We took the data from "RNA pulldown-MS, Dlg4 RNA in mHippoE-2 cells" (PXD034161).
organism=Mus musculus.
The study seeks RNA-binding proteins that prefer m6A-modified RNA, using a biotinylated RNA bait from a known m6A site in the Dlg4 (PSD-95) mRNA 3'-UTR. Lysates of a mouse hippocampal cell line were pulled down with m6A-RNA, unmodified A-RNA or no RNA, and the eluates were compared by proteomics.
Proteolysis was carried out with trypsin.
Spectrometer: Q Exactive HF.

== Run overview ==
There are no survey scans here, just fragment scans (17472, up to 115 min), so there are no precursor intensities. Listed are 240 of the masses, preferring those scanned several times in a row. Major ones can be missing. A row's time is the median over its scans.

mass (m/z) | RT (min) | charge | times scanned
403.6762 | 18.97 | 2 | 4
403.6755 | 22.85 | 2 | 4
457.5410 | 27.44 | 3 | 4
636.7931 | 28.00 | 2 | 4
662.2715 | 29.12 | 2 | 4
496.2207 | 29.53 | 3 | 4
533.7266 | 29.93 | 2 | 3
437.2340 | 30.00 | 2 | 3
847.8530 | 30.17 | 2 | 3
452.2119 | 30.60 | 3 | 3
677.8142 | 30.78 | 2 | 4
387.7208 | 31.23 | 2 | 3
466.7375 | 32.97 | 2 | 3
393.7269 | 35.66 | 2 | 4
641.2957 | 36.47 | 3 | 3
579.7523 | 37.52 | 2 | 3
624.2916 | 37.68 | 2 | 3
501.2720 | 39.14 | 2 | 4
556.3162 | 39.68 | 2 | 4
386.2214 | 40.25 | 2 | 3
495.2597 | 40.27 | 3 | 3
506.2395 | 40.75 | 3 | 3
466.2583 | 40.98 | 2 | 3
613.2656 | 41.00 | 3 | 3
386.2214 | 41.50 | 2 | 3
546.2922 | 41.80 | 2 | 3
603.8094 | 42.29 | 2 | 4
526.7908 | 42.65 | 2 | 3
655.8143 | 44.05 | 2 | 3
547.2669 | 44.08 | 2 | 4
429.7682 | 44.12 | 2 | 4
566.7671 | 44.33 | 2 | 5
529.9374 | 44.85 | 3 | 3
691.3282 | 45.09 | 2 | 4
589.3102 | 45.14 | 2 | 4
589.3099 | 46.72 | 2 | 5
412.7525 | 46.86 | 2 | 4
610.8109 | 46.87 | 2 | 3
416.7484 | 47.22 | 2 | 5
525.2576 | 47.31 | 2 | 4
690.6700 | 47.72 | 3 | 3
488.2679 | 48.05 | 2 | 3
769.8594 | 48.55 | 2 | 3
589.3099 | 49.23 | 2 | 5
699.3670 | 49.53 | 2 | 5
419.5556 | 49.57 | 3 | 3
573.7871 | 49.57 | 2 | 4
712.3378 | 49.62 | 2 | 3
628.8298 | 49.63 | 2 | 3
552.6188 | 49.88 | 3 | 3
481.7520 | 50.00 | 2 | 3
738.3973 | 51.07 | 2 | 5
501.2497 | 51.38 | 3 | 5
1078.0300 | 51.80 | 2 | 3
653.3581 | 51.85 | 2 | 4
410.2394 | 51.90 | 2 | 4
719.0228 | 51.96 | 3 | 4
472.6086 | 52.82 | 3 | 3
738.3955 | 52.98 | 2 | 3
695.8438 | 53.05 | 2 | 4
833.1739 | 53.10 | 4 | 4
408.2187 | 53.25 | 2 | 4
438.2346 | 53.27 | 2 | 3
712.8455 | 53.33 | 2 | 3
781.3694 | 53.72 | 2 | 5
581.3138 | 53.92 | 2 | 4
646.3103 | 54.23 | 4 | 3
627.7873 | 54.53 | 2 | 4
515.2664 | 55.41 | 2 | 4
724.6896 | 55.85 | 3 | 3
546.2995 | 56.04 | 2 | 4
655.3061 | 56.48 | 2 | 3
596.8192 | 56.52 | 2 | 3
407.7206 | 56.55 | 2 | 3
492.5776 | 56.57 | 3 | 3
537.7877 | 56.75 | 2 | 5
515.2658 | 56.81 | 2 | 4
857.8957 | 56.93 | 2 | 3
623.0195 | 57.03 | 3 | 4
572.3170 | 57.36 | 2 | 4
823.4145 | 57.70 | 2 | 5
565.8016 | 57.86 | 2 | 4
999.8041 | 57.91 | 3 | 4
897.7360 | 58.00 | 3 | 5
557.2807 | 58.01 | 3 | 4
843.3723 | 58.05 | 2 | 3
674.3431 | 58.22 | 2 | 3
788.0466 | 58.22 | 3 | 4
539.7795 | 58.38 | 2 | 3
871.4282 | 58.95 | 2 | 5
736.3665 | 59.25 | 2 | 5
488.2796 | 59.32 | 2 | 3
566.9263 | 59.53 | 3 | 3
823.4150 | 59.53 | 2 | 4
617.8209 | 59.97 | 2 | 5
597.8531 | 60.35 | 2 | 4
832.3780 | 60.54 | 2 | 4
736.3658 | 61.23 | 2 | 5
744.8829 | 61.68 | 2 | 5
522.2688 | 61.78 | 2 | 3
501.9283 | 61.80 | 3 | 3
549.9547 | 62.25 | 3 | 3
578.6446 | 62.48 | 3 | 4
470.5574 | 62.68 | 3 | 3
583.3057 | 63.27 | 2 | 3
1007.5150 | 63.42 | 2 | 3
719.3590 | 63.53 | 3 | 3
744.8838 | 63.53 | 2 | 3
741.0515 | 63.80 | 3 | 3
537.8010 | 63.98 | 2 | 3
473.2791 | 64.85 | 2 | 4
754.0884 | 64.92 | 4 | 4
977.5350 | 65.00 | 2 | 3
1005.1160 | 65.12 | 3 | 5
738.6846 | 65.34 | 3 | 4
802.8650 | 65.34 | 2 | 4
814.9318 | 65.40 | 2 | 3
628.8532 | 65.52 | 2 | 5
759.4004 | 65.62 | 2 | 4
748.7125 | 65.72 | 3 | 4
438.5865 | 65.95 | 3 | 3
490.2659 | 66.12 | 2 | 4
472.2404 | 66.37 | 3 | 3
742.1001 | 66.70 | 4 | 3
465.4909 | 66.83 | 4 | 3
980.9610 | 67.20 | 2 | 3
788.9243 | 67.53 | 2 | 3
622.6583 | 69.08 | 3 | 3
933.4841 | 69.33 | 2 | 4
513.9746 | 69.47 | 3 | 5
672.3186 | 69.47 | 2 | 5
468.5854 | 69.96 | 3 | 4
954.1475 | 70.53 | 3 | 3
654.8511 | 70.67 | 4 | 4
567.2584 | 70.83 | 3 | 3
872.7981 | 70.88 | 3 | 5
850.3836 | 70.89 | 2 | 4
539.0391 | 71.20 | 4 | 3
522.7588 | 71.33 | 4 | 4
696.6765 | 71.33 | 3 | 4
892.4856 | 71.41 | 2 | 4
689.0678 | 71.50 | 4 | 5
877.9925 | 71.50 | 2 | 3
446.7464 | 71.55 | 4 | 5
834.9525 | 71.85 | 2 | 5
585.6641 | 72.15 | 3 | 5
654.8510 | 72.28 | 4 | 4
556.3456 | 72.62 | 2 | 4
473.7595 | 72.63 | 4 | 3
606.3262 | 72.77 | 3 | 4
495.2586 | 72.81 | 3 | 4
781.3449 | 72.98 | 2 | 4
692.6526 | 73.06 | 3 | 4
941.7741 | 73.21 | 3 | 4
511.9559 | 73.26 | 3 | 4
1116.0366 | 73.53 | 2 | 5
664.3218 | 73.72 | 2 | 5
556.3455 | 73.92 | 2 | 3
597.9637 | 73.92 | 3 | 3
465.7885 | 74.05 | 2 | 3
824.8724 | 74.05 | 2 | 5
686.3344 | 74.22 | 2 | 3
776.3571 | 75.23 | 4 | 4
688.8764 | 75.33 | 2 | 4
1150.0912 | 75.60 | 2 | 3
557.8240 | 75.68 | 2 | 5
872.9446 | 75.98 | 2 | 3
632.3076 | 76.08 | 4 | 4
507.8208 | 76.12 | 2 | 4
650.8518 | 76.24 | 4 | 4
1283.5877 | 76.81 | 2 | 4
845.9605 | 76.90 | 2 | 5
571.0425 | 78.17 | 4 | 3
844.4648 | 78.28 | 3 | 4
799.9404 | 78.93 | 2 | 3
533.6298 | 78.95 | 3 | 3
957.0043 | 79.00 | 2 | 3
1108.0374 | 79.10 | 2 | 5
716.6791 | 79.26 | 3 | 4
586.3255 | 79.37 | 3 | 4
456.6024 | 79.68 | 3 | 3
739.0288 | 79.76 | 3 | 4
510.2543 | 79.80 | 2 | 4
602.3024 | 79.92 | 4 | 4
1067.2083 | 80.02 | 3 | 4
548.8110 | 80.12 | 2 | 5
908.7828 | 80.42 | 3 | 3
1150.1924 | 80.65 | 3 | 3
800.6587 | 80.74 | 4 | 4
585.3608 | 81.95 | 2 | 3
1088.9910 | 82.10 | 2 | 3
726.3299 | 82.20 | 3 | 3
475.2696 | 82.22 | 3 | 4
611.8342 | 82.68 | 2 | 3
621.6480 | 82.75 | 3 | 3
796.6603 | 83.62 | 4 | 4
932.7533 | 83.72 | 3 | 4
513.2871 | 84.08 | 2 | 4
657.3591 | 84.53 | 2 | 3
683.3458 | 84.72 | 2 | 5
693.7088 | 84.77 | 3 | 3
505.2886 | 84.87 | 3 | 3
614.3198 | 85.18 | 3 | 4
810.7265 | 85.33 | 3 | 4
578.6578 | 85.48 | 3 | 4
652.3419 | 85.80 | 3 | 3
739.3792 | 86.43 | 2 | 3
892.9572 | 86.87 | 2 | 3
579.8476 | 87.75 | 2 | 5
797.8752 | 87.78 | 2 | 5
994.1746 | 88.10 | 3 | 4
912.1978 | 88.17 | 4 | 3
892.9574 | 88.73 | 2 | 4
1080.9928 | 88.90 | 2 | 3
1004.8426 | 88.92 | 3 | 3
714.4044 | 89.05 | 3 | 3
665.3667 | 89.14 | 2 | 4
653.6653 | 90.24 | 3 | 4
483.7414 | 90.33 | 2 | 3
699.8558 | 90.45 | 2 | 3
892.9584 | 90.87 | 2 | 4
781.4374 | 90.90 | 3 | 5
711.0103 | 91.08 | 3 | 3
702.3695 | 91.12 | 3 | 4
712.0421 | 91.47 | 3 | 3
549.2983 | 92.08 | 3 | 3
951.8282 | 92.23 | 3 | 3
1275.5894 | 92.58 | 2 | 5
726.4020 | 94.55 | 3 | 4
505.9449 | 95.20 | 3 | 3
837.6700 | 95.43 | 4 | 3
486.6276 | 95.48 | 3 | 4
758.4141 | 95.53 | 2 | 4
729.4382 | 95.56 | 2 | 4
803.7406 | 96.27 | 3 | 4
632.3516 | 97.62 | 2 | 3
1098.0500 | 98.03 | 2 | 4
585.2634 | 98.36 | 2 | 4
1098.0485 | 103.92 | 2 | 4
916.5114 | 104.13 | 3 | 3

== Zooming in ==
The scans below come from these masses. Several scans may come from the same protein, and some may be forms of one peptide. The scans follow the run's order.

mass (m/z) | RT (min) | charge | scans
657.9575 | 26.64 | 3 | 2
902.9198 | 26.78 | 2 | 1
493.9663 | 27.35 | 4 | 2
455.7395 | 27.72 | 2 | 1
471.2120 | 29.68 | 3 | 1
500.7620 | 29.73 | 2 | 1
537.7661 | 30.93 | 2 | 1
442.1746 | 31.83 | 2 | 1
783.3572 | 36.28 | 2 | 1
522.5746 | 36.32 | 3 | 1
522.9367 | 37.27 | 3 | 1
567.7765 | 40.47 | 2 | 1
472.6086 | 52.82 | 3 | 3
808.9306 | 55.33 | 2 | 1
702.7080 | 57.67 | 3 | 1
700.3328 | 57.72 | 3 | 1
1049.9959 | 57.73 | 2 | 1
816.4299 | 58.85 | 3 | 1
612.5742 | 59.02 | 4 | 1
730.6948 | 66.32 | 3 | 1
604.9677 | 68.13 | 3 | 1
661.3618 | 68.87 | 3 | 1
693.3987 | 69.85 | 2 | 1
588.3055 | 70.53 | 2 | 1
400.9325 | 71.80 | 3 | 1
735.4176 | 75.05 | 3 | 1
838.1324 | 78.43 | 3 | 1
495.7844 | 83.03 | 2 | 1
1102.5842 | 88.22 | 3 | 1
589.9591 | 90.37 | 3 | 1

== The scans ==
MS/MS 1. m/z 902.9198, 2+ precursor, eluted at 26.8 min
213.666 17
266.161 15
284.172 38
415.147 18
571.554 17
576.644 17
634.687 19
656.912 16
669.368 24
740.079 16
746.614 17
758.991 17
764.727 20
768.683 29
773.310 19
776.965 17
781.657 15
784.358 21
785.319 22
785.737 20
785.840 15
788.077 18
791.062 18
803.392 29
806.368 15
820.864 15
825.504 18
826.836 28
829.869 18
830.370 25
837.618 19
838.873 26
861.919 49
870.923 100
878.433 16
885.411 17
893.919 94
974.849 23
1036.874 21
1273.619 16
Suggested sequence: ESESVDKVM[+15.9949]DQKEHK
Confidence in the match: 0.90
From: Heterogeneous nuclear ribonucleoprotein D0 (Hnrnpd, Q60668)
Peak annotations:
213.666 17 unassigned
266.161 15 y2-H2O
284.172 38 y2
415.147 18 b4-H2O
571.554 17 unassigned
576.644 17 unassigned
634.687 19 unassigned
656.912 16 unassigned
669.368 24 y5
740.079 16 unassigned
746.614 17 unassigned
758.991 17 unassigned
764.727 20 unassigned
768.683 29 unassigned
773.310 19 unassigned
776.965 17 unassigned
781.657 15 unassigned
784.358 21 unassigned
785.319 22 unassigned
785.737 20 unassigned
785.840 15 unassigned
788.077 18 unassigned
791.062 18 unassigned
803.392 29 unassigned
806.368 15 unassigned
820.864 15 b14-H2O(2+)
825.504 18 unassigned
826.836 28 unassigned
829.869 18 b14(2+)
830.370 25 b14(2+) isotope
837.618 19 unassigned
838.873 26 unassigned
861.919 49 unassigned
870.923 100 precursor-CH4SO(2+)
878.433 16 unassigned
885.411 17 unassigned
893.919 94 precursor-H2O(2+)
974.849 23 unassigned
1036.874 21 unassigned
1273.619 16 y10

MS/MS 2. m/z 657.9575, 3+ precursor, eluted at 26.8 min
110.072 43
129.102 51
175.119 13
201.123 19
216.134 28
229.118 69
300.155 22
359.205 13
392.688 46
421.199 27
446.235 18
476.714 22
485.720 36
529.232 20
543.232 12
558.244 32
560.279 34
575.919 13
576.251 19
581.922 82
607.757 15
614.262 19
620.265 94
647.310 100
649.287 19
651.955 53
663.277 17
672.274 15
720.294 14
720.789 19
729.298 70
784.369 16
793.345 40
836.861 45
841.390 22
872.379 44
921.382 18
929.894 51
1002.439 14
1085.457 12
Suggested sequence: IDASKNEEDEGHSNSSPR
Confidence in the match: 0.99
From: Heterogeneous nuclear ribonucleoprotein D0 (Hnrnpd, Q60668)
Peak annotations:
110.072 43 immonium H
129.102 51 unassigned
175.119 13 y1
201.123 19 a2
216.134 28 int(SK)
229.118 69 b2
300.155 22 b3
359.205 13 y3
392.688 46 y7(2+)
421.199 27 y8(2+)
446.235 18 y4
476.714 22 y9-H2O(2+)
485.720 36 y9(2+)
529.232 20 unassigned
543.232 12 y10(2+)
558.244 32 y15(3+)
560.279 34 y5
575.919 13 unassigned
576.251 19 unassigned
581.922 82 y16(3+)
607.757 15 y11(2+)
614.262 19 unassigned
620.265 94 y17(3+)
647.310 100 y6
649.287 19 unassigned
651.955 53 precursor-H2O(3+)
663.277 17 b12(2+)
672.274 15 y12(2+)
720.294 14 y13-H2O(2+)
720.789 19 y13-NH3(2+)
729.298 70 y13(2+)
784.369 16 y7
793.345 40 y14(2+)
836.861 45 y15(2+)
841.390 22 y8
872.379 44 y16(2+)
921.382 18 y17-NH3(2+)
929.894 51 y17(2+)
1002.439 14 b9
1085.457 12 y10

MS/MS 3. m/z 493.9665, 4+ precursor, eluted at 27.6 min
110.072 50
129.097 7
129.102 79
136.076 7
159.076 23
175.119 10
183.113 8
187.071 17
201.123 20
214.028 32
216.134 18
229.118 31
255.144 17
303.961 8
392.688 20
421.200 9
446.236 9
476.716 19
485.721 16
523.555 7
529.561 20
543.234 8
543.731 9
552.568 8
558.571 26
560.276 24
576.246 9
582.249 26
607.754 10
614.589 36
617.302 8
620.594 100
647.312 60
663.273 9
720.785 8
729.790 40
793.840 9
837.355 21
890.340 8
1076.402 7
Relative to scan 2, this peptide measures about 0.99 Da heavier. Shared peaks include that scan's y4, y5, y6, y7(2+), y8(2+), y9(2+), y10(2+) and y11(2+). Moved by the same mass, divided by the ion's charge: that scan's y13(2+) to 729.79, y14(2+) to 793.84, y15(2+) to 837.36, y15(3+) to 558.57, y16(3+) to 582.25.
Suggested sequence: IDASKN[+0.9840]EEDEGHSNSSPR
Confidence in the match: 0.95
From: Heterogeneous nuclear ribonucleoprotein D0 (Hnrnpd, Q60668)
Peak annotations:
110.072 50 immonium H
129.097 7 unassigned
129.102 79 unassigned
136.076 7 unassigned
159.076 23 int(AS)
175.119 10 y1
183.113 8 unassigned
187.071 17 int(DA)
201.123 20 a2
214.028 32 unassigned
216.134 18 int(SK)
229.118 31 b2
255.144 17 y2-NH3
303.961 8 unassigned
392.688 20 y7(2+)
421.200 9 y8(2+)
446.236 9 y4
476.716 19 y9-H2O(2+)
485.721 16 y9(2+)
523.555 7 unassigned
529.561 20 y14(3+)
543.234 8 y10(2+)
543.731 9 y10(2+) isotope
552.568 8 unassigned
558.571 26 y15(3+)
560.276 24 y5
576.246 9 unassigned
582.249 26 y16(3+)
607.754 10 y11(2+)
614.589 36 unassigned
617.302 8 unassigned
620.594 100 y17(3+)
647.312 60 y6
663.273 9 y12-H2O(2+)
720.785 8 y13-H2O(2+)
729.790 40 y13(2+)
793.840 9 y14(2+)
837.355 21 y15(2+)
890.340 8 unassigned
1076.402 7 unassigned

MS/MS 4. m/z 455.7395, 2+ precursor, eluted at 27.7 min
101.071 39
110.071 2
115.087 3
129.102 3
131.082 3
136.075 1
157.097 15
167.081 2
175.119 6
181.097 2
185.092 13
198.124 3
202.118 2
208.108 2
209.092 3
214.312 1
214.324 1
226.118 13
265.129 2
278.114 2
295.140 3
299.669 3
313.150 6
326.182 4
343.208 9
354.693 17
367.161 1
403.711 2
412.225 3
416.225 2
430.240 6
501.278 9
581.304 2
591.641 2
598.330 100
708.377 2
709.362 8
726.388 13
Suggested sequence: SPQPASPAR
Confidence in the match: 0.99
From: a variant or close relative of Synaptopodin (Synpo, Q8CC35)
Peak annotations:
101.071 39 immonium Q
110.071 2 unassigned
115.087 3 unassigned
129.102 3 unassigned
131.082 3 unassigned
136.075 1 unassigned
157.097 15 a2
167.081 2 b2-H2O
175.119 6 y1
181.097 2 unassigned
185.092 13 b2
198.124 3 int(PQ-CO)
202.118 2 unassigned
208.108 2 unassigned
209.092 3 unassigned
214.312 1 unassigned
214.324 1 unassigned
226.118 13 int(PQ)
265.129 2 unassigned
278.114 2 unassigned
295.140 3 b3-H2O
299.669 3 y6(2+)
313.150 6 b3
326.182 4 y3-NH3
343.208 9 y3
354.693 17 y7-H2O(2+)
367.161 1 unassigned
403.711 2 y8-NH3(2+)
412.225 3 y8(2+)
416.225 2 unassigned
430.240 6 y4
501.278 9 y5
581.304 2 y6-NH3
591.641 2 unassigned
598.330 100 y6
708.377 2 y7-H2O
709.362 8 y7-NH3
726.388 13 y7

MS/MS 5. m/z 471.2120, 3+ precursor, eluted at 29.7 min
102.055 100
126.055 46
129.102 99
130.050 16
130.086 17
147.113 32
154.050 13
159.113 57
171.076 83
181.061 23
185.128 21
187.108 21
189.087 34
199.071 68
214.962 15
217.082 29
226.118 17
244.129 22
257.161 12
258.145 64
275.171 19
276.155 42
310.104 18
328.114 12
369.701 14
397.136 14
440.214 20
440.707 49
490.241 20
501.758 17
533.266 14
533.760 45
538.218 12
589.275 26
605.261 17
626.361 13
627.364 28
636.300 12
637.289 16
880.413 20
Suggested sequence: ESESVDKVM[+15.9949]DQ[+0.9840]K
Confidence in the match: 0.80
From: Heterogeneous nuclear ribonucleoprotein D0 (Hnrnpd, Q60668), if the peptide is right
Peak annotations:
102.055 100 a1
126.055 46 unassigned
129.102 99 y1-H2O
130.050 16 unassigned
130.086 17 y1-NH3
147.113 32 y1
154.050 13 unassigned
159.113 57 int(SV-CO)
171.076 83 unassigned
181.061 23 unassigned
185.128 21 unassigned
187.108 21 int(SV)
189.087 34 a2
199.071 68 b2-H2O
214.962 15 unassigned
217.082 29 b2
226.118 17 unassigned
244.129 22 int(DK)
257.161 12 unassigned
258.145 64 y2-H2O
275.171 19 unassigned
276.155 42 y2
310.104 18 unassigned
328.114 12 b3-H2O
369.701 14 unassigned
397.136 14 unassigned
440.214 20 unassigned
440.707 49 y7(2+)
490.241 20 y8(2+)
501.758 17 y9-CH4SO(2+)
533.266 14 unassigned
533.760 45 y9(2+)
538.218 12 y4
589.275 26 y10-H2O(2+)
605.261 17 unassigned
626.361 13 unassigned
627.364 28 unassigned
636.300 12 unassigned
637.289 16 y5
880.413 20 y7

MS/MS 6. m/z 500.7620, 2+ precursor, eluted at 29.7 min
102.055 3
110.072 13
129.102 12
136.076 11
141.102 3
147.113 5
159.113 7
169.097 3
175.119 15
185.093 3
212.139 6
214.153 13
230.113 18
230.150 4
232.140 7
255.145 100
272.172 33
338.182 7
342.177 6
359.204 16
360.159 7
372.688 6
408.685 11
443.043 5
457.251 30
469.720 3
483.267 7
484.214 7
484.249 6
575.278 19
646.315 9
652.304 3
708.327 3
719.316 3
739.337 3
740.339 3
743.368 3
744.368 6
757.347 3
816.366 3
Suggested sequence: KENGVNSPR
Confidence in the match: 0.98
From: Apoptosis-stimulating of p53 protein 2 (Tp53bp2, Q8CG79)
Peak annotations:
102.055 3 immonium E
110.072 13 unassigned
129.102 12 unassigned
136.076 11 unassigned
141.102 3 unassigned
147.113 5 unassigned
159.113 7 unassigned
169.097 3 unassigned
175.119 15 y1
185.093 3 int(SP)
212.139 6 unassigned
214.153 13 unassigned
230.113 18 unassigned
230.150 4 a2
232.140 7 unassigned
255.145 100 y2-NH3
272.172 33 y2
338.182 7 unassigned
342.177 6 y3-NH3
359.204 16 y3
360.159 7 unassigned
372.688 6 unassigned
408.685 11 unassigned
443.043 5 unassigned
457.251 30 unassigned
469.720 3 unassigned
483.267 7 unassigned
484.214 7 unassigned
484.249 6 unassigned
575.278 19 unassigned
646.315 9 unassigned
652.304 3 unassigned
708.327 3 unassigned
719.316 3 unassigned
739.337 3 unassigned
740.339 3 unassigned
743.368 3 y7
744.368 6 unassigned
757.347 3 unassigned
816.366 3 unassigned
Likely co-fragmented peptide: SSTHASVSPASEPSR/3 at m/z 500.57, with b5 484.21, y5 575.28, y6 646.32, b8 757.35

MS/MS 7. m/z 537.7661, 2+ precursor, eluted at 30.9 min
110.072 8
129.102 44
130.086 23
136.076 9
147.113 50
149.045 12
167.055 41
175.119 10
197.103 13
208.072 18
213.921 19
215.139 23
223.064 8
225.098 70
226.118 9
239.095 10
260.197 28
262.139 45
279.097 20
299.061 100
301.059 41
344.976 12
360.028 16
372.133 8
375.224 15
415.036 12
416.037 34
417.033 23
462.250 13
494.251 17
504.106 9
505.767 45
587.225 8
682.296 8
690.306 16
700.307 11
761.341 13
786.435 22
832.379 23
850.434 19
Suggested sequence: SHM[+15.9949]QSIIDK
Confidence in the match: 0.99
From: Roquin-1 (Rc3h1, Q4VGL6) (or a close relative)
Peak annotations:
110.072 8 immonium H
129.102 44 y1-H2O
130.086 23 y1-NH3
136.076 9 unassigned
147.113 50 y1
149.045 12 unassigned
167.055 41 unassigned
175.119 10 unassigned
197.103 13 a2
208.072 18 unassigned
213.921 19 unassigned
215.139 23 unassigned
223.064 8 unassigned
225.098 70 b2
226.118 9 unassigned
239.095 10 unassigned
260.197 28 unassigned
262.139 45 y2
279.097 20 unassigned
299.061 100 unassigned
301.059 41 unassigned
344.976 12 unassigned
360.028 16 unassigned
372.133 8 b3
375.224 15 y3
415.036 12 unassigned
416.037 34 unassigned
417.033 23 unassigned
462.250 13 y8-CH4SO(2+)
494.251 17 y8(2+)
504.106 9 unassigned
505.767 45 precursor-CH4SO(2+)
587.225 8 b5
682.296 8 b6-H2O
690.306 16 unassigned
700.307 11 b6
761.341 13 unassigned
786.435 22 y7-CH4SO
832.379 23 unassigned
850.434 19 y7

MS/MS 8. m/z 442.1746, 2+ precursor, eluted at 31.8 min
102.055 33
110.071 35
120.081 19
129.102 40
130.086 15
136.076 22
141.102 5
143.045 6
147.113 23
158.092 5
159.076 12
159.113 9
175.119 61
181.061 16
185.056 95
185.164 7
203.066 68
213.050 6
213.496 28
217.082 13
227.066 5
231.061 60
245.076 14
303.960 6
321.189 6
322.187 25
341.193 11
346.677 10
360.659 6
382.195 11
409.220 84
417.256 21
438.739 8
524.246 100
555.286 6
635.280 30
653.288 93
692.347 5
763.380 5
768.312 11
Suggested sequence: DDEDSFR
Confidence in the match: 0.99
From: 5'-3' exoribonuclease 2 (Xrn2, Q9DBR1)
Peak annotations:
102.055 33 immonium E
110.071 35 unassigned
120.081 19 immonium F
129.102 40 unassigned
130.086 15 unassigned
136.076 22 unassigned
141.102 5 unassigned
143.045 6 unassigned
147.113 23 unassigned
158.092 5 y1-NH3
159.076 12 unassigned
159.113 9 unassigned
175.119 61 y1
181.061 16 unassigned
185.056 95 unassigned
185.164 7 unassigned
203.066 68 a2
213.050 6 b2-H2O
213.496 28 unassigned
217.082 13 int(DE-CO)
227.066 5 int(DE-H2O)
231.061 60 b2
245.076 14 int(DE)
303.960 6 unassigned
321.189 6 unassigned
322.187 25 y2
341.193 11 unassigned
346.677 10 unassigned
360.659 6 unassigned
382.195 11 unassigned
409.220 84 y3
417.256 21 unassigned
438.739 8 unassigned
524.246 100 y4
555.286 6 unassigned
635.280 30 y5-H2O
653.288 93 y5
692.347 5 unassigned
763.380 5 unassigned
768.312 11 y6

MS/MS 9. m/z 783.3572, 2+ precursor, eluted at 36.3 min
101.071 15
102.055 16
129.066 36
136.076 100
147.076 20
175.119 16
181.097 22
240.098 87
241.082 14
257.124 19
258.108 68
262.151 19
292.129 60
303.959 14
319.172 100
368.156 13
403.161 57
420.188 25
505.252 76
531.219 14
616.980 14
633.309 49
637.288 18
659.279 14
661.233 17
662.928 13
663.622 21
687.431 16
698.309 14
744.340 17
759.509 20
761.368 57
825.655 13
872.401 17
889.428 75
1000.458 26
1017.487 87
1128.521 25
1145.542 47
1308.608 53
Suggested sequence: EQYQQQQQWGSR
Confidence in the match: 0.99
From: Heterogeneous nuclear ribonucleoprotein D0 (Hnrnpd, Q60668)
Peak annotations:
101.071 15 immonium Q
102.055 16 a1
129.066 36 unassigned
136.076 100 immonium Y
147.076 20 unassigned
175.119 16 y1
181.097 22 unassigned
240.098 87 b2-H2O
241.082 14 b2-NH3
257.124 19 int(QQ)
258.108 68 b2
262.151 19 y2
292.129 60 int(QY)
303.959 14 unassigned
319.172 100 y3
368.156 13 unassigned
403.161 57 b3-H2O
420.188 25 int(QYQ)
505.252 76 y4
531.219 14 b4-H2O
616.980 14 unassigned
633.309 49 y5
637.288 18 unassigned
659.279 14 b5-H2O
661.233 17 unassigned
662.928 13 unassigned
663.622 21 unassigned
687.431 16 unassigned
698.309 14 unassigned
744.340 17 y6-NH3
759.509 20 unassigned
761.368 57 y6
825.655 13 unassigned
872.401 17 y7-NH3
889.428 75 y7
1000.458 26 y8-NH3
1017.487 87 y8
1128.521 25 y9-NH3
1145.542 47 y9
1308.608 53 y10

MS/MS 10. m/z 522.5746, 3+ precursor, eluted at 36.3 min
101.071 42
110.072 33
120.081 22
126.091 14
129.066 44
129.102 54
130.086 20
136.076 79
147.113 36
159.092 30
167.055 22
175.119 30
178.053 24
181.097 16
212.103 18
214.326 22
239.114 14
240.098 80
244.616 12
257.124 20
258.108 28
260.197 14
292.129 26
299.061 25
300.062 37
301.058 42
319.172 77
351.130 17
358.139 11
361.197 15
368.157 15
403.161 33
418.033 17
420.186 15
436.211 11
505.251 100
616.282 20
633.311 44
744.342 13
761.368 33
The same neutral mass as scan 9, at another charge and at about the same time. The peaks in common include that scan's b2, y1, y3, y4, y5 and y6.
Suggested sequence: EQYQQQQQWGSR
Confidence in the match: 0.99
From: Heterogeneous nuclear ribonucleoprotein D0 (Hnrnpd, Q60668)
Peak annotations:
101.071 42 immonium Q
110.072 33 unassigned
120.081 22 unassigned
126.091 14 unassigned
129.066 44 unassigned
129.102 54 unassigned
130.086 20 unassigned
136.076 79 immonium Y
147.113 36 unassigned
159.092 30 immonium W
167.055 22 unassigned
175.119 30 y1
178.053 24 unassigned
181.097 16 unassigned
212.103 18 unassigned
214.326 22 unassigned
239.114 14 unassigned
240.098 80 b2-H2O
244.616 12 y4-NH3(2+)
257.124 20 int(QQ)
258.108 28 b2
260.197 14 unassigned
292.129 26 int(QY)
299.061 25 unassigned
300.062 37 unassigned
301.058 42 unassigned
319.172 77 y3
351.130 17 unassigned
358.139 11 unassigned
361.197 15 unassigned
368.157 15 unassigned
403.161 33 b3-H2O
418.033 17 unassigned
420.186 15 int(QYQ)
436.211 11 y7-H2O(2+)
505.251 100 y4
616.282 20 y5-NH3
633.311 44 y5
744.342 13 y6-NH3
761.368 33 y6

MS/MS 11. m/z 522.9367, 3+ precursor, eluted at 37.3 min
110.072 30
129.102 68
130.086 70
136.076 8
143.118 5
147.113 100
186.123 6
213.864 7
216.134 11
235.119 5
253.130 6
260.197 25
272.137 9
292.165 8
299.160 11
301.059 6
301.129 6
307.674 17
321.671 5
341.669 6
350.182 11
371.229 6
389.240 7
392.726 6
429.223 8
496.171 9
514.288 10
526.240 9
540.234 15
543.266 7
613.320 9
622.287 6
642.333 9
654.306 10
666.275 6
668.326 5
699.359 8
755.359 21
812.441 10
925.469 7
Suggested sequence: KYHNVGLSKC[+47.9847]EIK
Confidence in the match: 0.90
From: Heterogeneous nuclear ribonucleoprotein D0 (Hnrnpd, Q60668)
Peak annotations:
110.072 30 immonium H
129.102 68 y1-H2O
130.086 70 y1-NH3
136.076 8 immonium Y
143.118 5 unassigned
147.113 100 y1
186.123 6 unassigned
213.864 7 unassigned
216.134 11 int(SK)
235.119 5 unassigned
253.130 6 unassigned
260.197 25 y2
272.137 9 b4(2+)
292.165 8 b2
299.160 11 unassigned
301.059 6 unassigned
301.129 6 int(YH)
307.674 17 unassigned
321.671 5 b5(2+)
341.669 6 b6-NH3(2+)
350.182 11 b6(2+)
371.229 6 y3-H2O
389.240 7 y3
392.726 6 unassigned
429.223 8 b3
496.171 9 int(SKC[+47.9847]E)
514.288 10 b9(2+)
526.240 9 b4-NH3
540.234 15 y4
543.266 7 b4
613.320 9 unassigned
622.287 6 unassigned
642.333 9 b5
654.306 10 b11(2+)
666.275 6 unassigned
668.326 5 y5
699.359 8 b6
755.359 21 y6
812.441 10 b7
925.469 7 y8

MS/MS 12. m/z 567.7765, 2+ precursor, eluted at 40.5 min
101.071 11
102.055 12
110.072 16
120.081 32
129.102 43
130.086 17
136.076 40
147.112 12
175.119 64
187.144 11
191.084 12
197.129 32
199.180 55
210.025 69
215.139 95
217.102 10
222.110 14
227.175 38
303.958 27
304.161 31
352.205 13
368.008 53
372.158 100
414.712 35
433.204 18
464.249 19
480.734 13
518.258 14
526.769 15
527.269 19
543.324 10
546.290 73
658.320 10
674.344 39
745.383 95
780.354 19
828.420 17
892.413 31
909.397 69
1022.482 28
Suggested sequence: EIM[+15.9949]AQLEER
Confidence in the match: 0.99
From: Roquin-1 (Rc3h1, Q4VGL6)
Peak annotations:
101.071 11 immonium Q
102.055 12 a1
110.072 16 unassigned
120.081 32 unassigned
129.102 43 unassigned
130.086 17 unassigned
136.076 40 unassigned
147.112 12 unassigned
175.119 64 y1
187.144 11 unassigned
191.084 12 unassigned
197.129 32 unassigned
199.180 55 unassigned
210.025 69 unassigned
215.139 95 a2
217.102 10 unassigned
222.110 14 unassigned
227.175 38 unassigned
303.958 27 unassigned
304.161 31 y2
352.205 13 unassigned
368.008 53 unassigned
372.158 100 b3-H2O
414.712 35 unassigned
433.204 18 y3
464.249 19 unassigned
480.734 13 unassigned
518.258 14 unassigned
526.769 15 unassigned
527.269 19 unassigned
543.324 10 unassigned
546.290 73 y4
658.320 10 unassigned
674.344 39 y5
745.383 95 y6
780.354 19 unassigned
828.420 17 y7-CH4SO
892.413 31 y7
909.397 69 unassigned
1022.482 28 unassigned

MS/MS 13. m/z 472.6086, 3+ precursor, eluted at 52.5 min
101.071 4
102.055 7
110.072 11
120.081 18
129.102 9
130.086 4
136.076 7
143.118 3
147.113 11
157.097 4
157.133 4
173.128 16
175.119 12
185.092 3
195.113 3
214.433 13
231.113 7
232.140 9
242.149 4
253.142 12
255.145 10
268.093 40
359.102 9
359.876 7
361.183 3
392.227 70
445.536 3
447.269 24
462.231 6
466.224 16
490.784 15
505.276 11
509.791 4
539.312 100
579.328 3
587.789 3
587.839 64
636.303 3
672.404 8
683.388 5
Suggested sequence: AGLPPSPALPRPSR
Confidence in the match: 0.90
From: Synaptopodin (Synpo, Q8CC35)
Peak annotations:
101.071 4 a2
102.055 7 unassigned
110.072 11 unassigned
120.081 18 unassigned
129.102 9 unassigned
130.086 4 unassigned
136.076 7 unassigned
143.118 3 unassigned
147.113 11 unassigned
157.097 4 int(PS-CO)
157.133 4 unassigned
173.128 16 unassigned
175.119 12 y1
185.092 3 int(PS)
195.113 3 int(PP)
214.433 13 unassigned
231.113 7 unassigned
232.140 9 unassigned
242.149 4 b3
253.142 12 unassigned
255.145 10 unassigned
268.093 40 unassigned
359.102 9 unassigned
359.876 7 unassigned
361.183 3 unassigned
392.227 70 y11(3+)
445.536 3 unassigned
447.269 24 y8(2+)
462.231 6 unassigned
466.224 16 unassigned
490.784 15 y9(2+)
505.276 11 b6-H2O
509.791 4 unassigned
539.312 100 y10(2+)
579.328 3 y11-NH3(2+)
587.789 3 unassigned
587.839 64 y11(2+)
636.303 3 unassigned
672.404 8 unassigned
683.388 5 unassigned

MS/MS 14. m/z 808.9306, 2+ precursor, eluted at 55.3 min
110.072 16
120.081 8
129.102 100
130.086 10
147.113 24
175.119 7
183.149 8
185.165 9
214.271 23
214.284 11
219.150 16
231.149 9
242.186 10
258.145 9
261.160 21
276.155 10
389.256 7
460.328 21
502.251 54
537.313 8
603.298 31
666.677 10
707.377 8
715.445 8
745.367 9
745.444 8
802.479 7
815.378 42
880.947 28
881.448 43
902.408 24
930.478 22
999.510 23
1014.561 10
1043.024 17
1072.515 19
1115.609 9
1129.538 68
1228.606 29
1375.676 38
Suggested sequence: KIFVGGLSPDTPEEK
Confidence in the match: 0.99
From: Heterogeneous nuclear ribonucleoprotein D0 (Hnrnpd, Q60668)
Peak annotations:
110.072 16 unassigned
120.081 8 immonium F
129.102 100 y1-H2O
130.086 10 y1-NH3
147.113 24 y1
175.119 7 unassigned
183.149 8 unassigned
185.165 9 unassigned
214.271 23 unassigned
214.284 11 unassigned
219.150 16 unassigned
231.149 9 unassigned
242.186 10 b2
258.145 9 y2-H2O
261.160 21 int(IF)
276.155 10 y2
389.256 7 b3
460.328 21 unassigned
502.251 54 y4
537.313 8 unassigned
603.298 31 y5
666.677 10 unassigned
707.377 8 unassigned
715.445 8 b7
745.367 9 unassigned
745.444 8 unassigned
802.479 7 b8
815.378 42 y7
880.947 28 unassigned
881.448 43 unassigned
902.408 24 y8
930.478 22 unassigned
999.510 23 unassigned
1014.561 10 b10
1043.024 17 unassigned
1072.515 19 y10
1115.609 9 b11
1129.538 68 y11
1228.606 29 y12
1375.676 38 y13

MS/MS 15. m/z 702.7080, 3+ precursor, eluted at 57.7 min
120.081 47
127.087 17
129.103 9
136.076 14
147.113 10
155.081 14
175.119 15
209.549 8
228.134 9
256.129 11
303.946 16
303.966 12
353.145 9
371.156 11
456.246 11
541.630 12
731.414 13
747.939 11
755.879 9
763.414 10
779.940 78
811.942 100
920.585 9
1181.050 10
Suggested sequence: GPTDLPPM[+15.9949]PVTKPIQM[+15.9949]VPR
Confidence in the match: 0.90
From: Roquin-1 (Rc3h1, Q4VGL6)
Peak annotations:
120.081 47 unassigned
127.087 17 a2
129.103 9 unassigned
136.076 14 unassigned
147.113 10 unassigned
155.081 14 b2
175.119 15 y1
209.549 8 unassigned
228.134 9 a3
256.129 11 b3
303.946 16 unassigned
303.966 12 unassigned
353.145 9 b4-H2O
371.156 11 b4
456.246 11 unassigned
541.630 12 unassigned
731.414 13 y13-CH4SO(2+)
747.939 11 unassigned
755.879 9 unassigned
763.414 10 y13(2+)
779.940 78 y14-CH4SO(2+)
811.942 100 y14(2+)
920.585 9 unassigned
1181.050 10 unassigned

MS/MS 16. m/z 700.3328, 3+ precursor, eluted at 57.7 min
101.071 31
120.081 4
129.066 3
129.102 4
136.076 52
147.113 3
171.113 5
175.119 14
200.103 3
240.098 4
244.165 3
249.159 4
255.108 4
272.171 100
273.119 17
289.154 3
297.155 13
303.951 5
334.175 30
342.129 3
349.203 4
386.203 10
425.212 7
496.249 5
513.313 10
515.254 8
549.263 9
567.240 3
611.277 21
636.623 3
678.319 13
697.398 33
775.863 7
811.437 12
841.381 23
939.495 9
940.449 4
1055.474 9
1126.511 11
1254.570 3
Suggested sequence: GSQLYPAQQADVYYQDPR
Confidence in the match: 0.99
From: Roquin-1 (Rc3h1, Q4VGL6)
Peak annotations:
101.071 31 immonium Q
120.081 4 unassigned
129.066 3 unassigned
129.102 4 unassigned
136.076 52 immonium Y
147.113 3 unassigned
171.113 5 unassigned
175.119 14 y1
200.103 3 int(AQ)
240.098 4 unassigned
244.165 3 unassigned
249.159 4 unassigned
255.108 4 b3-H2O
272.171 100 y2
273.119 17 b3
289.154 3 unassigned
297.155 13 int(PAQ)
303.951 5 unassigned
334.175 30 unassigned
342.129 3 unassigned
349.203 4 unassigned
386.203 10 b4
425.212 7 int(PAQQ)
496.249 5 int(PAQQA)
513.313 10 unassigned
515.254 8 y4
549.263 9 b5
567.240 3 unassigned
611.277 21 int(PAQQAD)
636.623 3 unassigned
678.319 13 y5
697.398 33 unassigned
775.863 7 y13(2+)
811.437 12 unassigned
841.381 23 y6
939.495 9 unassigned
940.449 4 y7
1055.474 9 y8
1126.511 11 y9
1254.570 3 y10
Likely co-fragmented peptide: VAYIPDETAAQQNPSPQLR/3 at m/z 700.02, with b2 171.11, b3 334.18, y4 513.31, y6 697.40, y7 811.44, y8 939.50

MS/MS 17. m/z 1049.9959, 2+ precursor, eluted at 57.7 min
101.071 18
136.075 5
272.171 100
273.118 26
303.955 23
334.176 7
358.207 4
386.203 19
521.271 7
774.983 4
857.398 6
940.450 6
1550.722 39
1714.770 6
Same neutral mass as scan 16, in a different charge state and at about the same time. Shared peaks include scan 16's b3, b4, y2 and y7.
Suggested sequence: GSQLYPAQQADVYYQDPR
Confidence in the match: 0.90
From: Roquin-1 (Rc3h1, Q4VGL6)
Peak annotations:
101.071 18 immonium Q
136.075 5 immonium Y
272.171 100 y2
273.118 26 b3
303.955 23 unassigned
334.176 7 unassigned
358.207 4 a4
386.203 19 b4
521.271 7 unassigned
774.983 4 unassigned
857.398 6 y14(2+)
940.450 6 y7
1550.722 39 y13
1714.770 6 unassigned

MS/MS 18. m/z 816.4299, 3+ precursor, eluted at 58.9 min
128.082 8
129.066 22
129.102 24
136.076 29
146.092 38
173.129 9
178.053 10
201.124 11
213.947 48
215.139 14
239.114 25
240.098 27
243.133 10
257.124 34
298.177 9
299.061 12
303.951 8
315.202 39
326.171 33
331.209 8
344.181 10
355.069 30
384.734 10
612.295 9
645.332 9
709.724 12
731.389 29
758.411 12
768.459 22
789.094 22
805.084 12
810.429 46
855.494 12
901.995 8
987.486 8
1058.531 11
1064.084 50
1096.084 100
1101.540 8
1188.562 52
Suggested sequence: QQPYQM[+15.9949]RPSLYALSPVKEPAK
Confidence in the match: 0.90
From: Synaptopodin (Synpo, Q8CC35)
Peak annotations:
128.082 8 unassigned
129.066 22 unassigned
129.102 24 y1-H2O
136.076 29 immonium Y
146.092 38 unassigned
173.129 9 unassigned
178.053 10 unassigned
201.124 11 y2-NH3
213.947 48 unassigned
215.139 14 unassigned
239.114 25 b2-H2O
240.098 27 b2-NH3
243.133 10 unassigned
257.124 34 b2
298.177 9 y3-NH3
299.061 12 unassigned
303.951 8 unassigned
315.202 39 y3
326.171 33 unassigned
331.209 8 unassigned
344.181 10 unassigned
355.069 30 unassigned
384.734 10 y7(2+)
612.295 9 unassigned
645.332 9 unassigned
709.724 12 unassigned
731.389 29 unassigned
758.411 12 unassigned
768.459 22 y7
789.094 22 unassigned
805.084 12 unassigned
810.429 46 precursor-H2O(3+)
855.494 12 y8
901.995 8 y16(2+)
987.486 8 unassigned
1058.531 11 b18-NH3(2+)
1064.084 50 y19-CH4SO(2+)
1096.084 100 y19(2+)
1101.540 8 unassigned
1188.562 52 unassigned

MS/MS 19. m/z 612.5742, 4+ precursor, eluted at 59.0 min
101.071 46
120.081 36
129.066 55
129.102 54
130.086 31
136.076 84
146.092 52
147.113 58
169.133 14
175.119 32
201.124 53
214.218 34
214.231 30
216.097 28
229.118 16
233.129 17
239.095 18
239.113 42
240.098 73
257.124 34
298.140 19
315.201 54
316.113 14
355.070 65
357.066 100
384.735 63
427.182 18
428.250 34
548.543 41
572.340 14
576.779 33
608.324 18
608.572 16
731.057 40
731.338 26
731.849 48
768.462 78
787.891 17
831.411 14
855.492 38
Same neutral mass as scan 18, at another charge and at about the same time. Shared peaks include scan 18's b2, y3, y7, y7(2+) and y8.
Suggested sequence: QQPYQM[+15.9949]RPSLYALSPVKEPAK
Confidence in the match: 0.90
From: Synaptopodin (Synpo, Q8CC35)
Peak annotations:
101.071 46 a1
120.081 36 unassigned
129.066 55 unassigned
129.102 54 y1-H2O
130.086 31 y1-NH3
136.076 84 immonium Y
146.092 52 unassigned
147.113 58 y1
169.133 14 unassigned
175.119 32 unassigned
201.124 53 y2-NH3
214.218 34 unassigned
214.231 30 unassigned
216.097 28 unassigned
229.118 16 unassigned
233.129 17 unassigned
239.095 18 unassigned
239.113 42 b2-H2O
240.098 73 b2-NH3
257.124 34 b2
298.140 19 int(EPA)
315.201 54 y3
316.113 14 unassigned
355.070 65 unassigned
357.066 100 unassigned
384.735 63 y7(2+)
427.182 18 unassigned
428.250 34 y8(2+)
548.543 41 y19(4+)
572.340 14 y5
576.779 33 unassigned
608.324 18 precursor-NH3(4+)
608.572 16 precursor-NH3(4+) isotope
731.057 40 y19(3+)
731.338 26 unassigned
731.849 48 b12-NH3(2+)
768.462 78 y7
787.891 17 b13-H2O(2+)
831.411 14 b14-H2O(2+)
855.492 38 y8

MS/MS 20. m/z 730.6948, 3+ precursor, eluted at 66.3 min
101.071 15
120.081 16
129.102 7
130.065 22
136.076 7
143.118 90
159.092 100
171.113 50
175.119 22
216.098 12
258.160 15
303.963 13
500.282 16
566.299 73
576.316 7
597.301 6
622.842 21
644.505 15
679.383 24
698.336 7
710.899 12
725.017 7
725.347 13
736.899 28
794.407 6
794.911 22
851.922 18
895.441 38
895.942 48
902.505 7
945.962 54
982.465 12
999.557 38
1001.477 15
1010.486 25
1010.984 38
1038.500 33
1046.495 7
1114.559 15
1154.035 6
Suggested sequence: AVETSDDDLIPFGDRPTVSR
Confidence in the match: 0.99
From: Roquin-1 (Rc3h1, Q4VGL6)
Peak annotations:
101.071 15 unassigned
120.081 16 immonium F
129.102 7 unassigned
130.065 22 unassigned
136.076 7 unassigned
143.118 90 a2
159.092 100 unassigned
171.113 50 b2
175.119 22 y1
216.098 12 unassigned
258.160 15 unassigned
303.963 13 unassigned
500.282 16 unassigned
566.299 73 y10(2+)
576.316 7 unassigned
597.301 6 unassigned
622.842 21 y11(2+)
644.505 15 unassigned
679.383 24 y12(2+)
698.336 7 unassigned
710.899 12 unassigned
725.017 7 precursor-NH3(3+)
725.347 13 precursor-NH3(3+) isotope
736.899 28 y13(2+)
794.407 6 y14(2+)
794.911 22 unassigned
851.922 18 y15(2+)
895.441 38 y16(2+)
895.942 48 y16(2+) isotope
902.505 7 unassigned
945.962 54 y17(2+)
982.465 12 unassigned
999.557 38 unassigned
1001.477 15 y18-H2O(2+)
1010.486 25 y18(2+)
1010.984 38 y18(2+) isotope
1038.500 33 unassigned
1046.495 7 unassigned
1114.559 15 y10-NH3
1154.035 6 unassigned

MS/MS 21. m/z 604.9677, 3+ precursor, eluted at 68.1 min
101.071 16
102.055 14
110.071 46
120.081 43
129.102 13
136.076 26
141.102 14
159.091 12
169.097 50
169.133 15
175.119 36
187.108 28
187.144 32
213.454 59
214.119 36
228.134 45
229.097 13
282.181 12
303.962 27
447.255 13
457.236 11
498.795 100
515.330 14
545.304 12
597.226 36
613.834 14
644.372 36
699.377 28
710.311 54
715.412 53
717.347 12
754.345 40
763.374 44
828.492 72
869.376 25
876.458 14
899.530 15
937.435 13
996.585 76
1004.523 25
Suggested sequence: EHDSQIVQIAM[+15.9949]EAGLR
Confidence in the match: 0.90
From: Roquin-1 (Rc3h1, Q4VGL6)
Peak annotations:
101.071 16 immonium Q
102.055 14 a1
110.071 46 immonium H
120.081 43 unassigned
129.102 13 unassigned
136.076 26 unassigned
141.102 14 unassigned
159.091 12 unassigned
169.097 50 unassigned
169.133 15 unassigned
175.119 36 y1
187.108 28 unassigned
187.144 32 unassigned
213.454 59 unassigned
214.119 36 unassigned
228.134 45 unassigned
229.097 13 unassigned
282.181 12 unassigned
303.962 27 unassigned
447.255 13 unassigned
457.236 11 unassigned
498.795 100 unassigned
515.330 14 unassigned
545.304 12 y5
597.226 36 b5
613.834 14 unassigned
644.372 36 unassigned
699.377 28 y7-CH4SO
710.311 54 b6
715.412 53 unassigned
717.347 12 unassigned
754.345 40 b14-H2O(2+)
763.374 44 y7
828.492 72 unassigned
869.376 25 unassigned
876.458 14 y8
899.530 15 unassigned
937.435 13 b8
996.585 76 unassigned
1004.523 25 y9

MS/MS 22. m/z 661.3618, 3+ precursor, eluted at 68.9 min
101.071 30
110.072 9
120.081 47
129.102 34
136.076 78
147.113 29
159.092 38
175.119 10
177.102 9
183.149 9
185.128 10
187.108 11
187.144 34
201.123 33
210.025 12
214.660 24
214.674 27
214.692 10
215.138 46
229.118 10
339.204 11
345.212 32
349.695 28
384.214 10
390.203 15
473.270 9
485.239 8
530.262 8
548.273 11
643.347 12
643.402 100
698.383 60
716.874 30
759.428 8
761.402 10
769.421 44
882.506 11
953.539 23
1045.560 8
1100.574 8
Suggested sequence: TLYQGAGPLQAIAPQGAPTK
Confidence in the match: 0.90
From: Roquin-1 (Rc3h1, Q4VGL6)
Peak annotations:
101.071 30 immonium Q
110.072 9 unassigned
120.081 47 unassigned
129.102 34 y1-H2O
136.076 78 immonium Y
147.113 29 y1
159.092 38 unassigned
175.119 10 unassigned
177.102 9 unassigned
183.149 9 unassigned
185.128 10 int(AI)
187.108 11 unassigned
187.144 34 a2
201.123 33 unassigned
210.025 12 unassigned
214.660 24 unassigned
214.674 27 unassigned
214.692 10 unassigned
215.138 46 b2
229.118 10 unassigned
339.204 11 int(PLQ)
345.212 32 y3
349.695 28 y7(2+)
384.214 10 unassigned
390.203 15 unassigned
473.270 9 y5
485.239 8 unassigned
530.262 8 unassigned
548.273 11 unassigned
643.347 12 unassigned
643.402 100 unassigned
698.383 60 y7
716.874 30 unassigned
759.428 8 unassigned
761.402 10 unassigned
769.421 44 y8
882.506 11 y9
953.539 23 y10
1045.560 8 unassigned
1100.574 8 b11

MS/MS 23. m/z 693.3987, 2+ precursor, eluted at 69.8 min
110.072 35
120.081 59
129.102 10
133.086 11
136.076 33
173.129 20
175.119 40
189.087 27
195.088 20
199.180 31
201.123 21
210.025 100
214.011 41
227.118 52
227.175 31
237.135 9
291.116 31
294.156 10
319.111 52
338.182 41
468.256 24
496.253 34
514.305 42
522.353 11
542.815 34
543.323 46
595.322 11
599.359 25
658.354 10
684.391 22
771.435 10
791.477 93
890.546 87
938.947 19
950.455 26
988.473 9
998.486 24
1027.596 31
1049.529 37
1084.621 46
Suggested sequence: TSIGHVVQLLYR
Confidence in the match: 0.99
From: Roquin-1 (Rc3h1, Q4VGL6) (or a close relative)
Peak annotations:
110.072 35 immonium H
120.081 59 unassigned
129.102 10 unassigned
133.086 11 unassigned
136.076 33 immonium Y
173.129 20 int(SI-CO)
175.119 40 y1
189.087 27 b2
195.088 20 int(GH)
199.180 31 int(LL-CO)
201.123 21 int(SI)
210.025 100 unassigned
214.011 41 unassigned
227.118 52 unassigned
227.175 31 int(LL)
237.135 9 int(HV)
291.116 31 unassigned
294.156 10 int(GHV)
319.111 52 unassigned
338.182 41 y2
468.256 24 a5
496.253 34 b5
514.305 42 y8(2+)
522.353 11 unassigned
542.815 34 y9(2+)
543.323 46 unassigned
595.322 11 b6
599.359 25 y10(2+)
658.354 10 unassigned
684.391 22 precursor-H2O(2+)
771.435 10 unassigned
791.477 93 y6
890.546 87 y7
938.947 19 unassigned
950.455 26 unassigned
988.473 9 unassigned
998.486 24 unassigned
1027.596 31 y8
1049.529 37 unassigned
1084.621 46 y9

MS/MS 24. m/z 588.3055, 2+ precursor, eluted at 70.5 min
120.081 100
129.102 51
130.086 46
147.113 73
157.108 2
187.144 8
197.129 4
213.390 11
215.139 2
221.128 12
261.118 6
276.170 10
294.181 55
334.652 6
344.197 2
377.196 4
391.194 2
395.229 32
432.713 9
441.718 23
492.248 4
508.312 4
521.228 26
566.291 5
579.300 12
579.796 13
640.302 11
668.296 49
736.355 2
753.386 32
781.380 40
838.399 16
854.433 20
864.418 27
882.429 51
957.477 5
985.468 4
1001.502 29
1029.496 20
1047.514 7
Suggested sequence: RGFC[+57.0215]FITFK
Confidence in the match: 0.99
From: Heterogeneous nuclear ribonucleoprotein D0 (Hnrnpd, Q60668)
Peak annotations:
120.081 100 immonium F
129.102 51 y1-H2O
130.086 46 y1-NH3
147.113 73 y1
157.108 2 unassigned
187.144 8 int(IT-CO)
197.129 4 int(IT-H2O)
213.390 11 unassigned
215.139 2 int(IT)
221.128 12 unassigned
261.118 6 b4(2+)
276.170 10 y2-H2O
294.181 55 y2
334.652 6 b5(2+)
344.197 2 unassigned
377.196 4 unassigned
391.194 2 b6(2+)
395.229 32 y3
432.713 9 b7-H2O(2+)
441.718 23 b7(2+)
492.248 4 unassigned
508.312 4 y4
521.228 26 b4
566.291 5 unassigned
579.300 12 precursor-H2O(2+)
579.796 13 precursor-NH3(2+)
640.302 11 a5
668.296 49 b5
736.355 2 unassigned
753.386 32 a6
781.380 40 b6
838.399 16 unassigned
854.433 20 a7
864.418 27 b7-H2O
882.429 51 b7
957.477 5 unassigned
985.468 4 unassigned
1001.502 29 a8
1029.496 20 b8
1047.514 7 unassigned

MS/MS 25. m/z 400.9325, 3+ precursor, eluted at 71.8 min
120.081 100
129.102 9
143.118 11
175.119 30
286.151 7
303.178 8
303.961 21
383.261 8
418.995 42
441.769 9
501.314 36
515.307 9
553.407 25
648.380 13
Suggested sequence: KVLVLFVVQR
Confidence in the match: 0.90
From: Roquin-1 (Rc3h1, Q4VGL6) (or a close relative)
Peak annotations:
120.081 100 immonium F
129.102 9 unassigned
143.118 11 unassigned
175.119 30 y1
286.151 7 y2-NH3
303.178 8 y2
303.961 21 unassigned
383.261 8 unassigned
418.995 42 unassigned
441.769 9 unassigned
501.314 36 y4
515.307 9 unassigned
553.407 25 b5
648.380 13 y5

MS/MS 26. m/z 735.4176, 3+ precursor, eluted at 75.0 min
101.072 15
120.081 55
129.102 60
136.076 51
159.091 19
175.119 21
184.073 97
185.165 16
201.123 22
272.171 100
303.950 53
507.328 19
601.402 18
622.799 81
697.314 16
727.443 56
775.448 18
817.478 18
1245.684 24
Suggested sequence: KPPALPNGIASSGSTVTQLIPR
Confidence in the match: 0.90
From: Roquin-1 (Rc3h1, Q4VGL6)
Peak annotations:
101.072 15 immonium Q
120.081 55 unassigned
129.102 60 unassigned
136.076 51 unassigned
159.091 19 unassigned
175.119 21 y1
184.073 97 unassigned
185.165 16 unassigned
201.123 22 unassigned
272.171 100 y2
303.950 53 unassigned
507.328 19 b5
601.402 18 unassigned
622.799 81 unassigned
697.314 16 unassigned
727.443 56 y6
775.448 18 b8
817.478 18 unassigned
1245.684 24 y12

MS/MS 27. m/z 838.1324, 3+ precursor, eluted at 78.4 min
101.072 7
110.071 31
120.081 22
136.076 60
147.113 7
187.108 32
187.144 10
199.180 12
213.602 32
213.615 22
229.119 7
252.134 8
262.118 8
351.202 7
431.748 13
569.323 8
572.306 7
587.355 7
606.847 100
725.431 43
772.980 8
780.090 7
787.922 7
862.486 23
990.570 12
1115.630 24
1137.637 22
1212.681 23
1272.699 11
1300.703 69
Suggested sequence: LLQGRPPLDFYPPGVHPSGLVPR
Confidence in the match: 0.90
From: Protein PRRC2A (Prrc2a, Q7TSC1)
Peak annotations:
101.072 7 immonium Q
110.071 31 immonium H
120.081 22 immonium F
136.076 60 immonium Y
147.113 7 unassigned
187.108 32 unassigned
187.144 10 unassigned
199.180 12 a2
213.602 32 unassigned
213.615 22 unassigned
229.119 7 int(LD)
252.134 8 int(PPG)
262.118 8 unassigned
351.202 7 int(PPGV)
431.748 13 y8(2+)
569.323 8 b10(2+)
572.306 7 unassigned
587.355 7 unassigned
606.847 100 y12(2+)
725.431 43 y7
772.980 8 unassigned
780.090 7 unassigned
787.922 7 unassigned
862.486 23 y8
990.570 12 b9
1115.630 24 y11
1137.637 22 b10
1212.681 23 y12
1272.699 11 a11
1300.703 69 b11

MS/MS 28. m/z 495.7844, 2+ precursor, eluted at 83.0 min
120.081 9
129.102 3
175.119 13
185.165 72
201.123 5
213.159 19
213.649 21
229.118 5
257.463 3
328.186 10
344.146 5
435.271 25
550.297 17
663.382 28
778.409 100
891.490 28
Suggested sequence: VLDLDLFR
Confidence in the match: 0.99
From: Serine--tRNA ligase, cytoplasmic (Sars1, P26638)
Peak annotations:
120.081 9 immonium F
129.102 3 unassigned
175.119 13 y1
185.165 72 a2
201.123 5 int(LD-CO)
213.159 19 b2
213.649 21 unassigned
229.118 5 int(LD)
257.463 3 unassigned
328.186 10 b3
344.146 5 int(DLD)
435.271 25 y3
550.297 17 y4
663.382 28 y5
778.409 100 y6
891.490 28 y7

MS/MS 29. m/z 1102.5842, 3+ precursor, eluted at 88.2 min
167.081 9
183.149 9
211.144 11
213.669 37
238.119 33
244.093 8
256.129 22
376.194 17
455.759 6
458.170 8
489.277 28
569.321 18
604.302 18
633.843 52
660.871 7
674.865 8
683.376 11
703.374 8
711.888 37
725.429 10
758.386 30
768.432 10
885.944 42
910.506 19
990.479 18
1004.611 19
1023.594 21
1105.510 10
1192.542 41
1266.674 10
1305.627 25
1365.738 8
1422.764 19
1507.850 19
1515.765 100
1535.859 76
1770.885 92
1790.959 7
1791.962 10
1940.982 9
Suggested sequence: RPLSASLGQLNEVGLPSAPILSDESAVDLSNR
Confidence in the match: 0.99
From: Roquin-1 (Rc3h1, Q4VGL6)
Peak annotations:
167.081 9 unassigned
183.149 9 int(PL-CO)
211.144 11 int(PL)
213.669 37 unassigned
238.119 33 int(PSA-H2O)
244.093 8 int(NE)
256.129 22 int(PSA)
376.194 17 y3
455.759 6 b9(2+)
458.170 8 unassigned
489.277 28 y4
569.321 18 b11(2+)
604.302 18 y5
633.843 52 b12(2+)
660.871 7 unassigned
674.865 8 b13-NH3(2+)
683.376 11 b13(2+)
703.374 8 y6
711.888 37 b14(2+)
725.429 10 b7
758.386 30 y14(2+)
768.432 10 b15(2+)
885.944 42 y17(2+)
910.506 19 b9
990.479 18 y9
1004.611 19 unassigned
1023.594 21 b10
1105.510 10 y10
1192.542 41 y11
1266.674 10 b12
1305.627 25 y12
1365.738 8 b13
1422.764 19 b14
1507.850 19 a15
1515.765 100 y14
1535.859 76 b15
1770.885 92 y17
1790.959 7 b18
1791.962 10 b18 isotope
1940.982 9 y19

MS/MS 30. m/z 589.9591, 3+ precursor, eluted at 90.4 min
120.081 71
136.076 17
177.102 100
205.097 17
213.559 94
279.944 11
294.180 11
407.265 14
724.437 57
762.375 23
Suggested sequence: ELTM[+15.9949]ASLPFPFDVER
Confidence in the match: 0.60
From: 5'-3' exoribonuclease 2 (Xrn2, Q9DBR1), if the peptide is right
Peak annotations:
120.081 71 immonium F
136.076 17 unassigned
177.102 100 unassigned
205.097 17 unassigned
213.559 94 unassigned
279.944 11 unassigned
294.180 11 unassigned
407.265 14 unassigned
724.437 57 unassigned
762.375 23 b7

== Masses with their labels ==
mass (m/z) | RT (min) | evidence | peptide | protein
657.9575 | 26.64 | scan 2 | IDASKNEEDEGHSNSSPR | Hnrnpd
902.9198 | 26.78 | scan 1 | ESESVDKVM[+15.9949]DQKEHK | Hnrnpd
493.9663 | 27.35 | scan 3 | IDASKN[+0.9840]EEDEGHSNSSPR | Hnrnpd
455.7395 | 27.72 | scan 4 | SPQPASPAR | a variant or close relative of Synpo
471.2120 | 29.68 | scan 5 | ESESVDKVM[+15.9949]DQ[+0.9840]K (uncertain) | Hnrnpd, if the peptide is right
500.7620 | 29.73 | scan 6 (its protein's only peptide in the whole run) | KENGVNSPR | Tp53bp2 (rests on one peptide)
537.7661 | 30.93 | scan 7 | SHM[+15.9949]QSIIDK | Rc3h1 (or a close relative)
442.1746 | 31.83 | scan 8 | DDEDSFR | Xrn2
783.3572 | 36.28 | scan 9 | EQYQQQQQWGSR | Hnrnpd
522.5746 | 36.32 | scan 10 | EQYQQQQQWGSR | Hnrnpd
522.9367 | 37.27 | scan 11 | KYHNVGLSKC[+47.9847]EIK | Hnrnpd
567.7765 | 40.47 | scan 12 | EIM[+15.9949]AQLEER | Rc3h1
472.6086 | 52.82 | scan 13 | AGLPPSPALPRPSR | Synpo
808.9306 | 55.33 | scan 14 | KIFVGGLSPDTPEEK | Hnrnpd
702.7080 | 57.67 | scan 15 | GPTDLPPM[+15.9949]PVTKPIQM[+15.9949]VPR | Rc3h1
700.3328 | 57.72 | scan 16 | GSQLYPAQQADVYYQDPR | Rc3h1
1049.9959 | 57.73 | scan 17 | GSQLYPAQQADVYYQDPR | Rc3h1
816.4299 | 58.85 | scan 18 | QQPYQM[+15.9949]RPSLYALSPVKEPAK | Synpo
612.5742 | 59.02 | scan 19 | QQPYQM[+15.9949]RPSLYALSPVKEPAK | Synpo
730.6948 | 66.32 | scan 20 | AVETSDDDLIPFGDRPTVSR | Rc3h1
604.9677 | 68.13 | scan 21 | EHDSQIVQIAM[+15.9949]EAGLR | Rc3h1
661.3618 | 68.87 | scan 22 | TLYQGAGPLQAIAPQGAPTK | Rc3h1
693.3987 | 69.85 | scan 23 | TSIGHVVQLLYR | Rc3h1 (or a close relative)
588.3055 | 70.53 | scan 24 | RGFC[+57.0215]FITFK | Hnrnpd
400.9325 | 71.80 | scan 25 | KVLVLFVVQR | Rc3h1 (or a close relative)
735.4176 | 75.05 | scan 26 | KPPALPNGIASSGSTVTQLIPR | Rc3h1
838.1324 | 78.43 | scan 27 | LLQGRPPLDFYPPGVHPSGLVPR | Prrc2a
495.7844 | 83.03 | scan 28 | VLDLDLFR | Sars1
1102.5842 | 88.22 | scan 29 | RPLSASLGQLNEVGLPSAPILSDESAVDLSNR | Rc3h1
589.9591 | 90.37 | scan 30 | ELTM[+15.9949]ASLPFPFDVER (uncertain) | Xrn2, if the peptide is right

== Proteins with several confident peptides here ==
- Scans 1, 2, 3, 9, 10, 11, 14 and 24: 6 peptides of Heterogeneous nuclear ribonucleoprotein D0 (Hnrnpd, Q60668). These scans cover residues 68-85, 147-161, 183-197, 223-231, 243-255 and 261-272 of its 355 residues. Scan 5 may belong here too.
- Scans 4, 13, 18 and 19: 3 peptides of Synaptopodin (Synpo, Q8CC35) or of its close relatives.
- Scans 7, 12, 15, 16, 17, 20, 21, 22, 23, 25, 26 and 29: 11 peptides of Roquin-1 (Rc3h1, Q4VGL6). These scans cover residues 220-229, 240-251, 282-297, 315-323, 457-510, 561-597, 758-766, 857-876 and 886-905 of its 1130 residues. 3 of the peptides could also come from a close relative.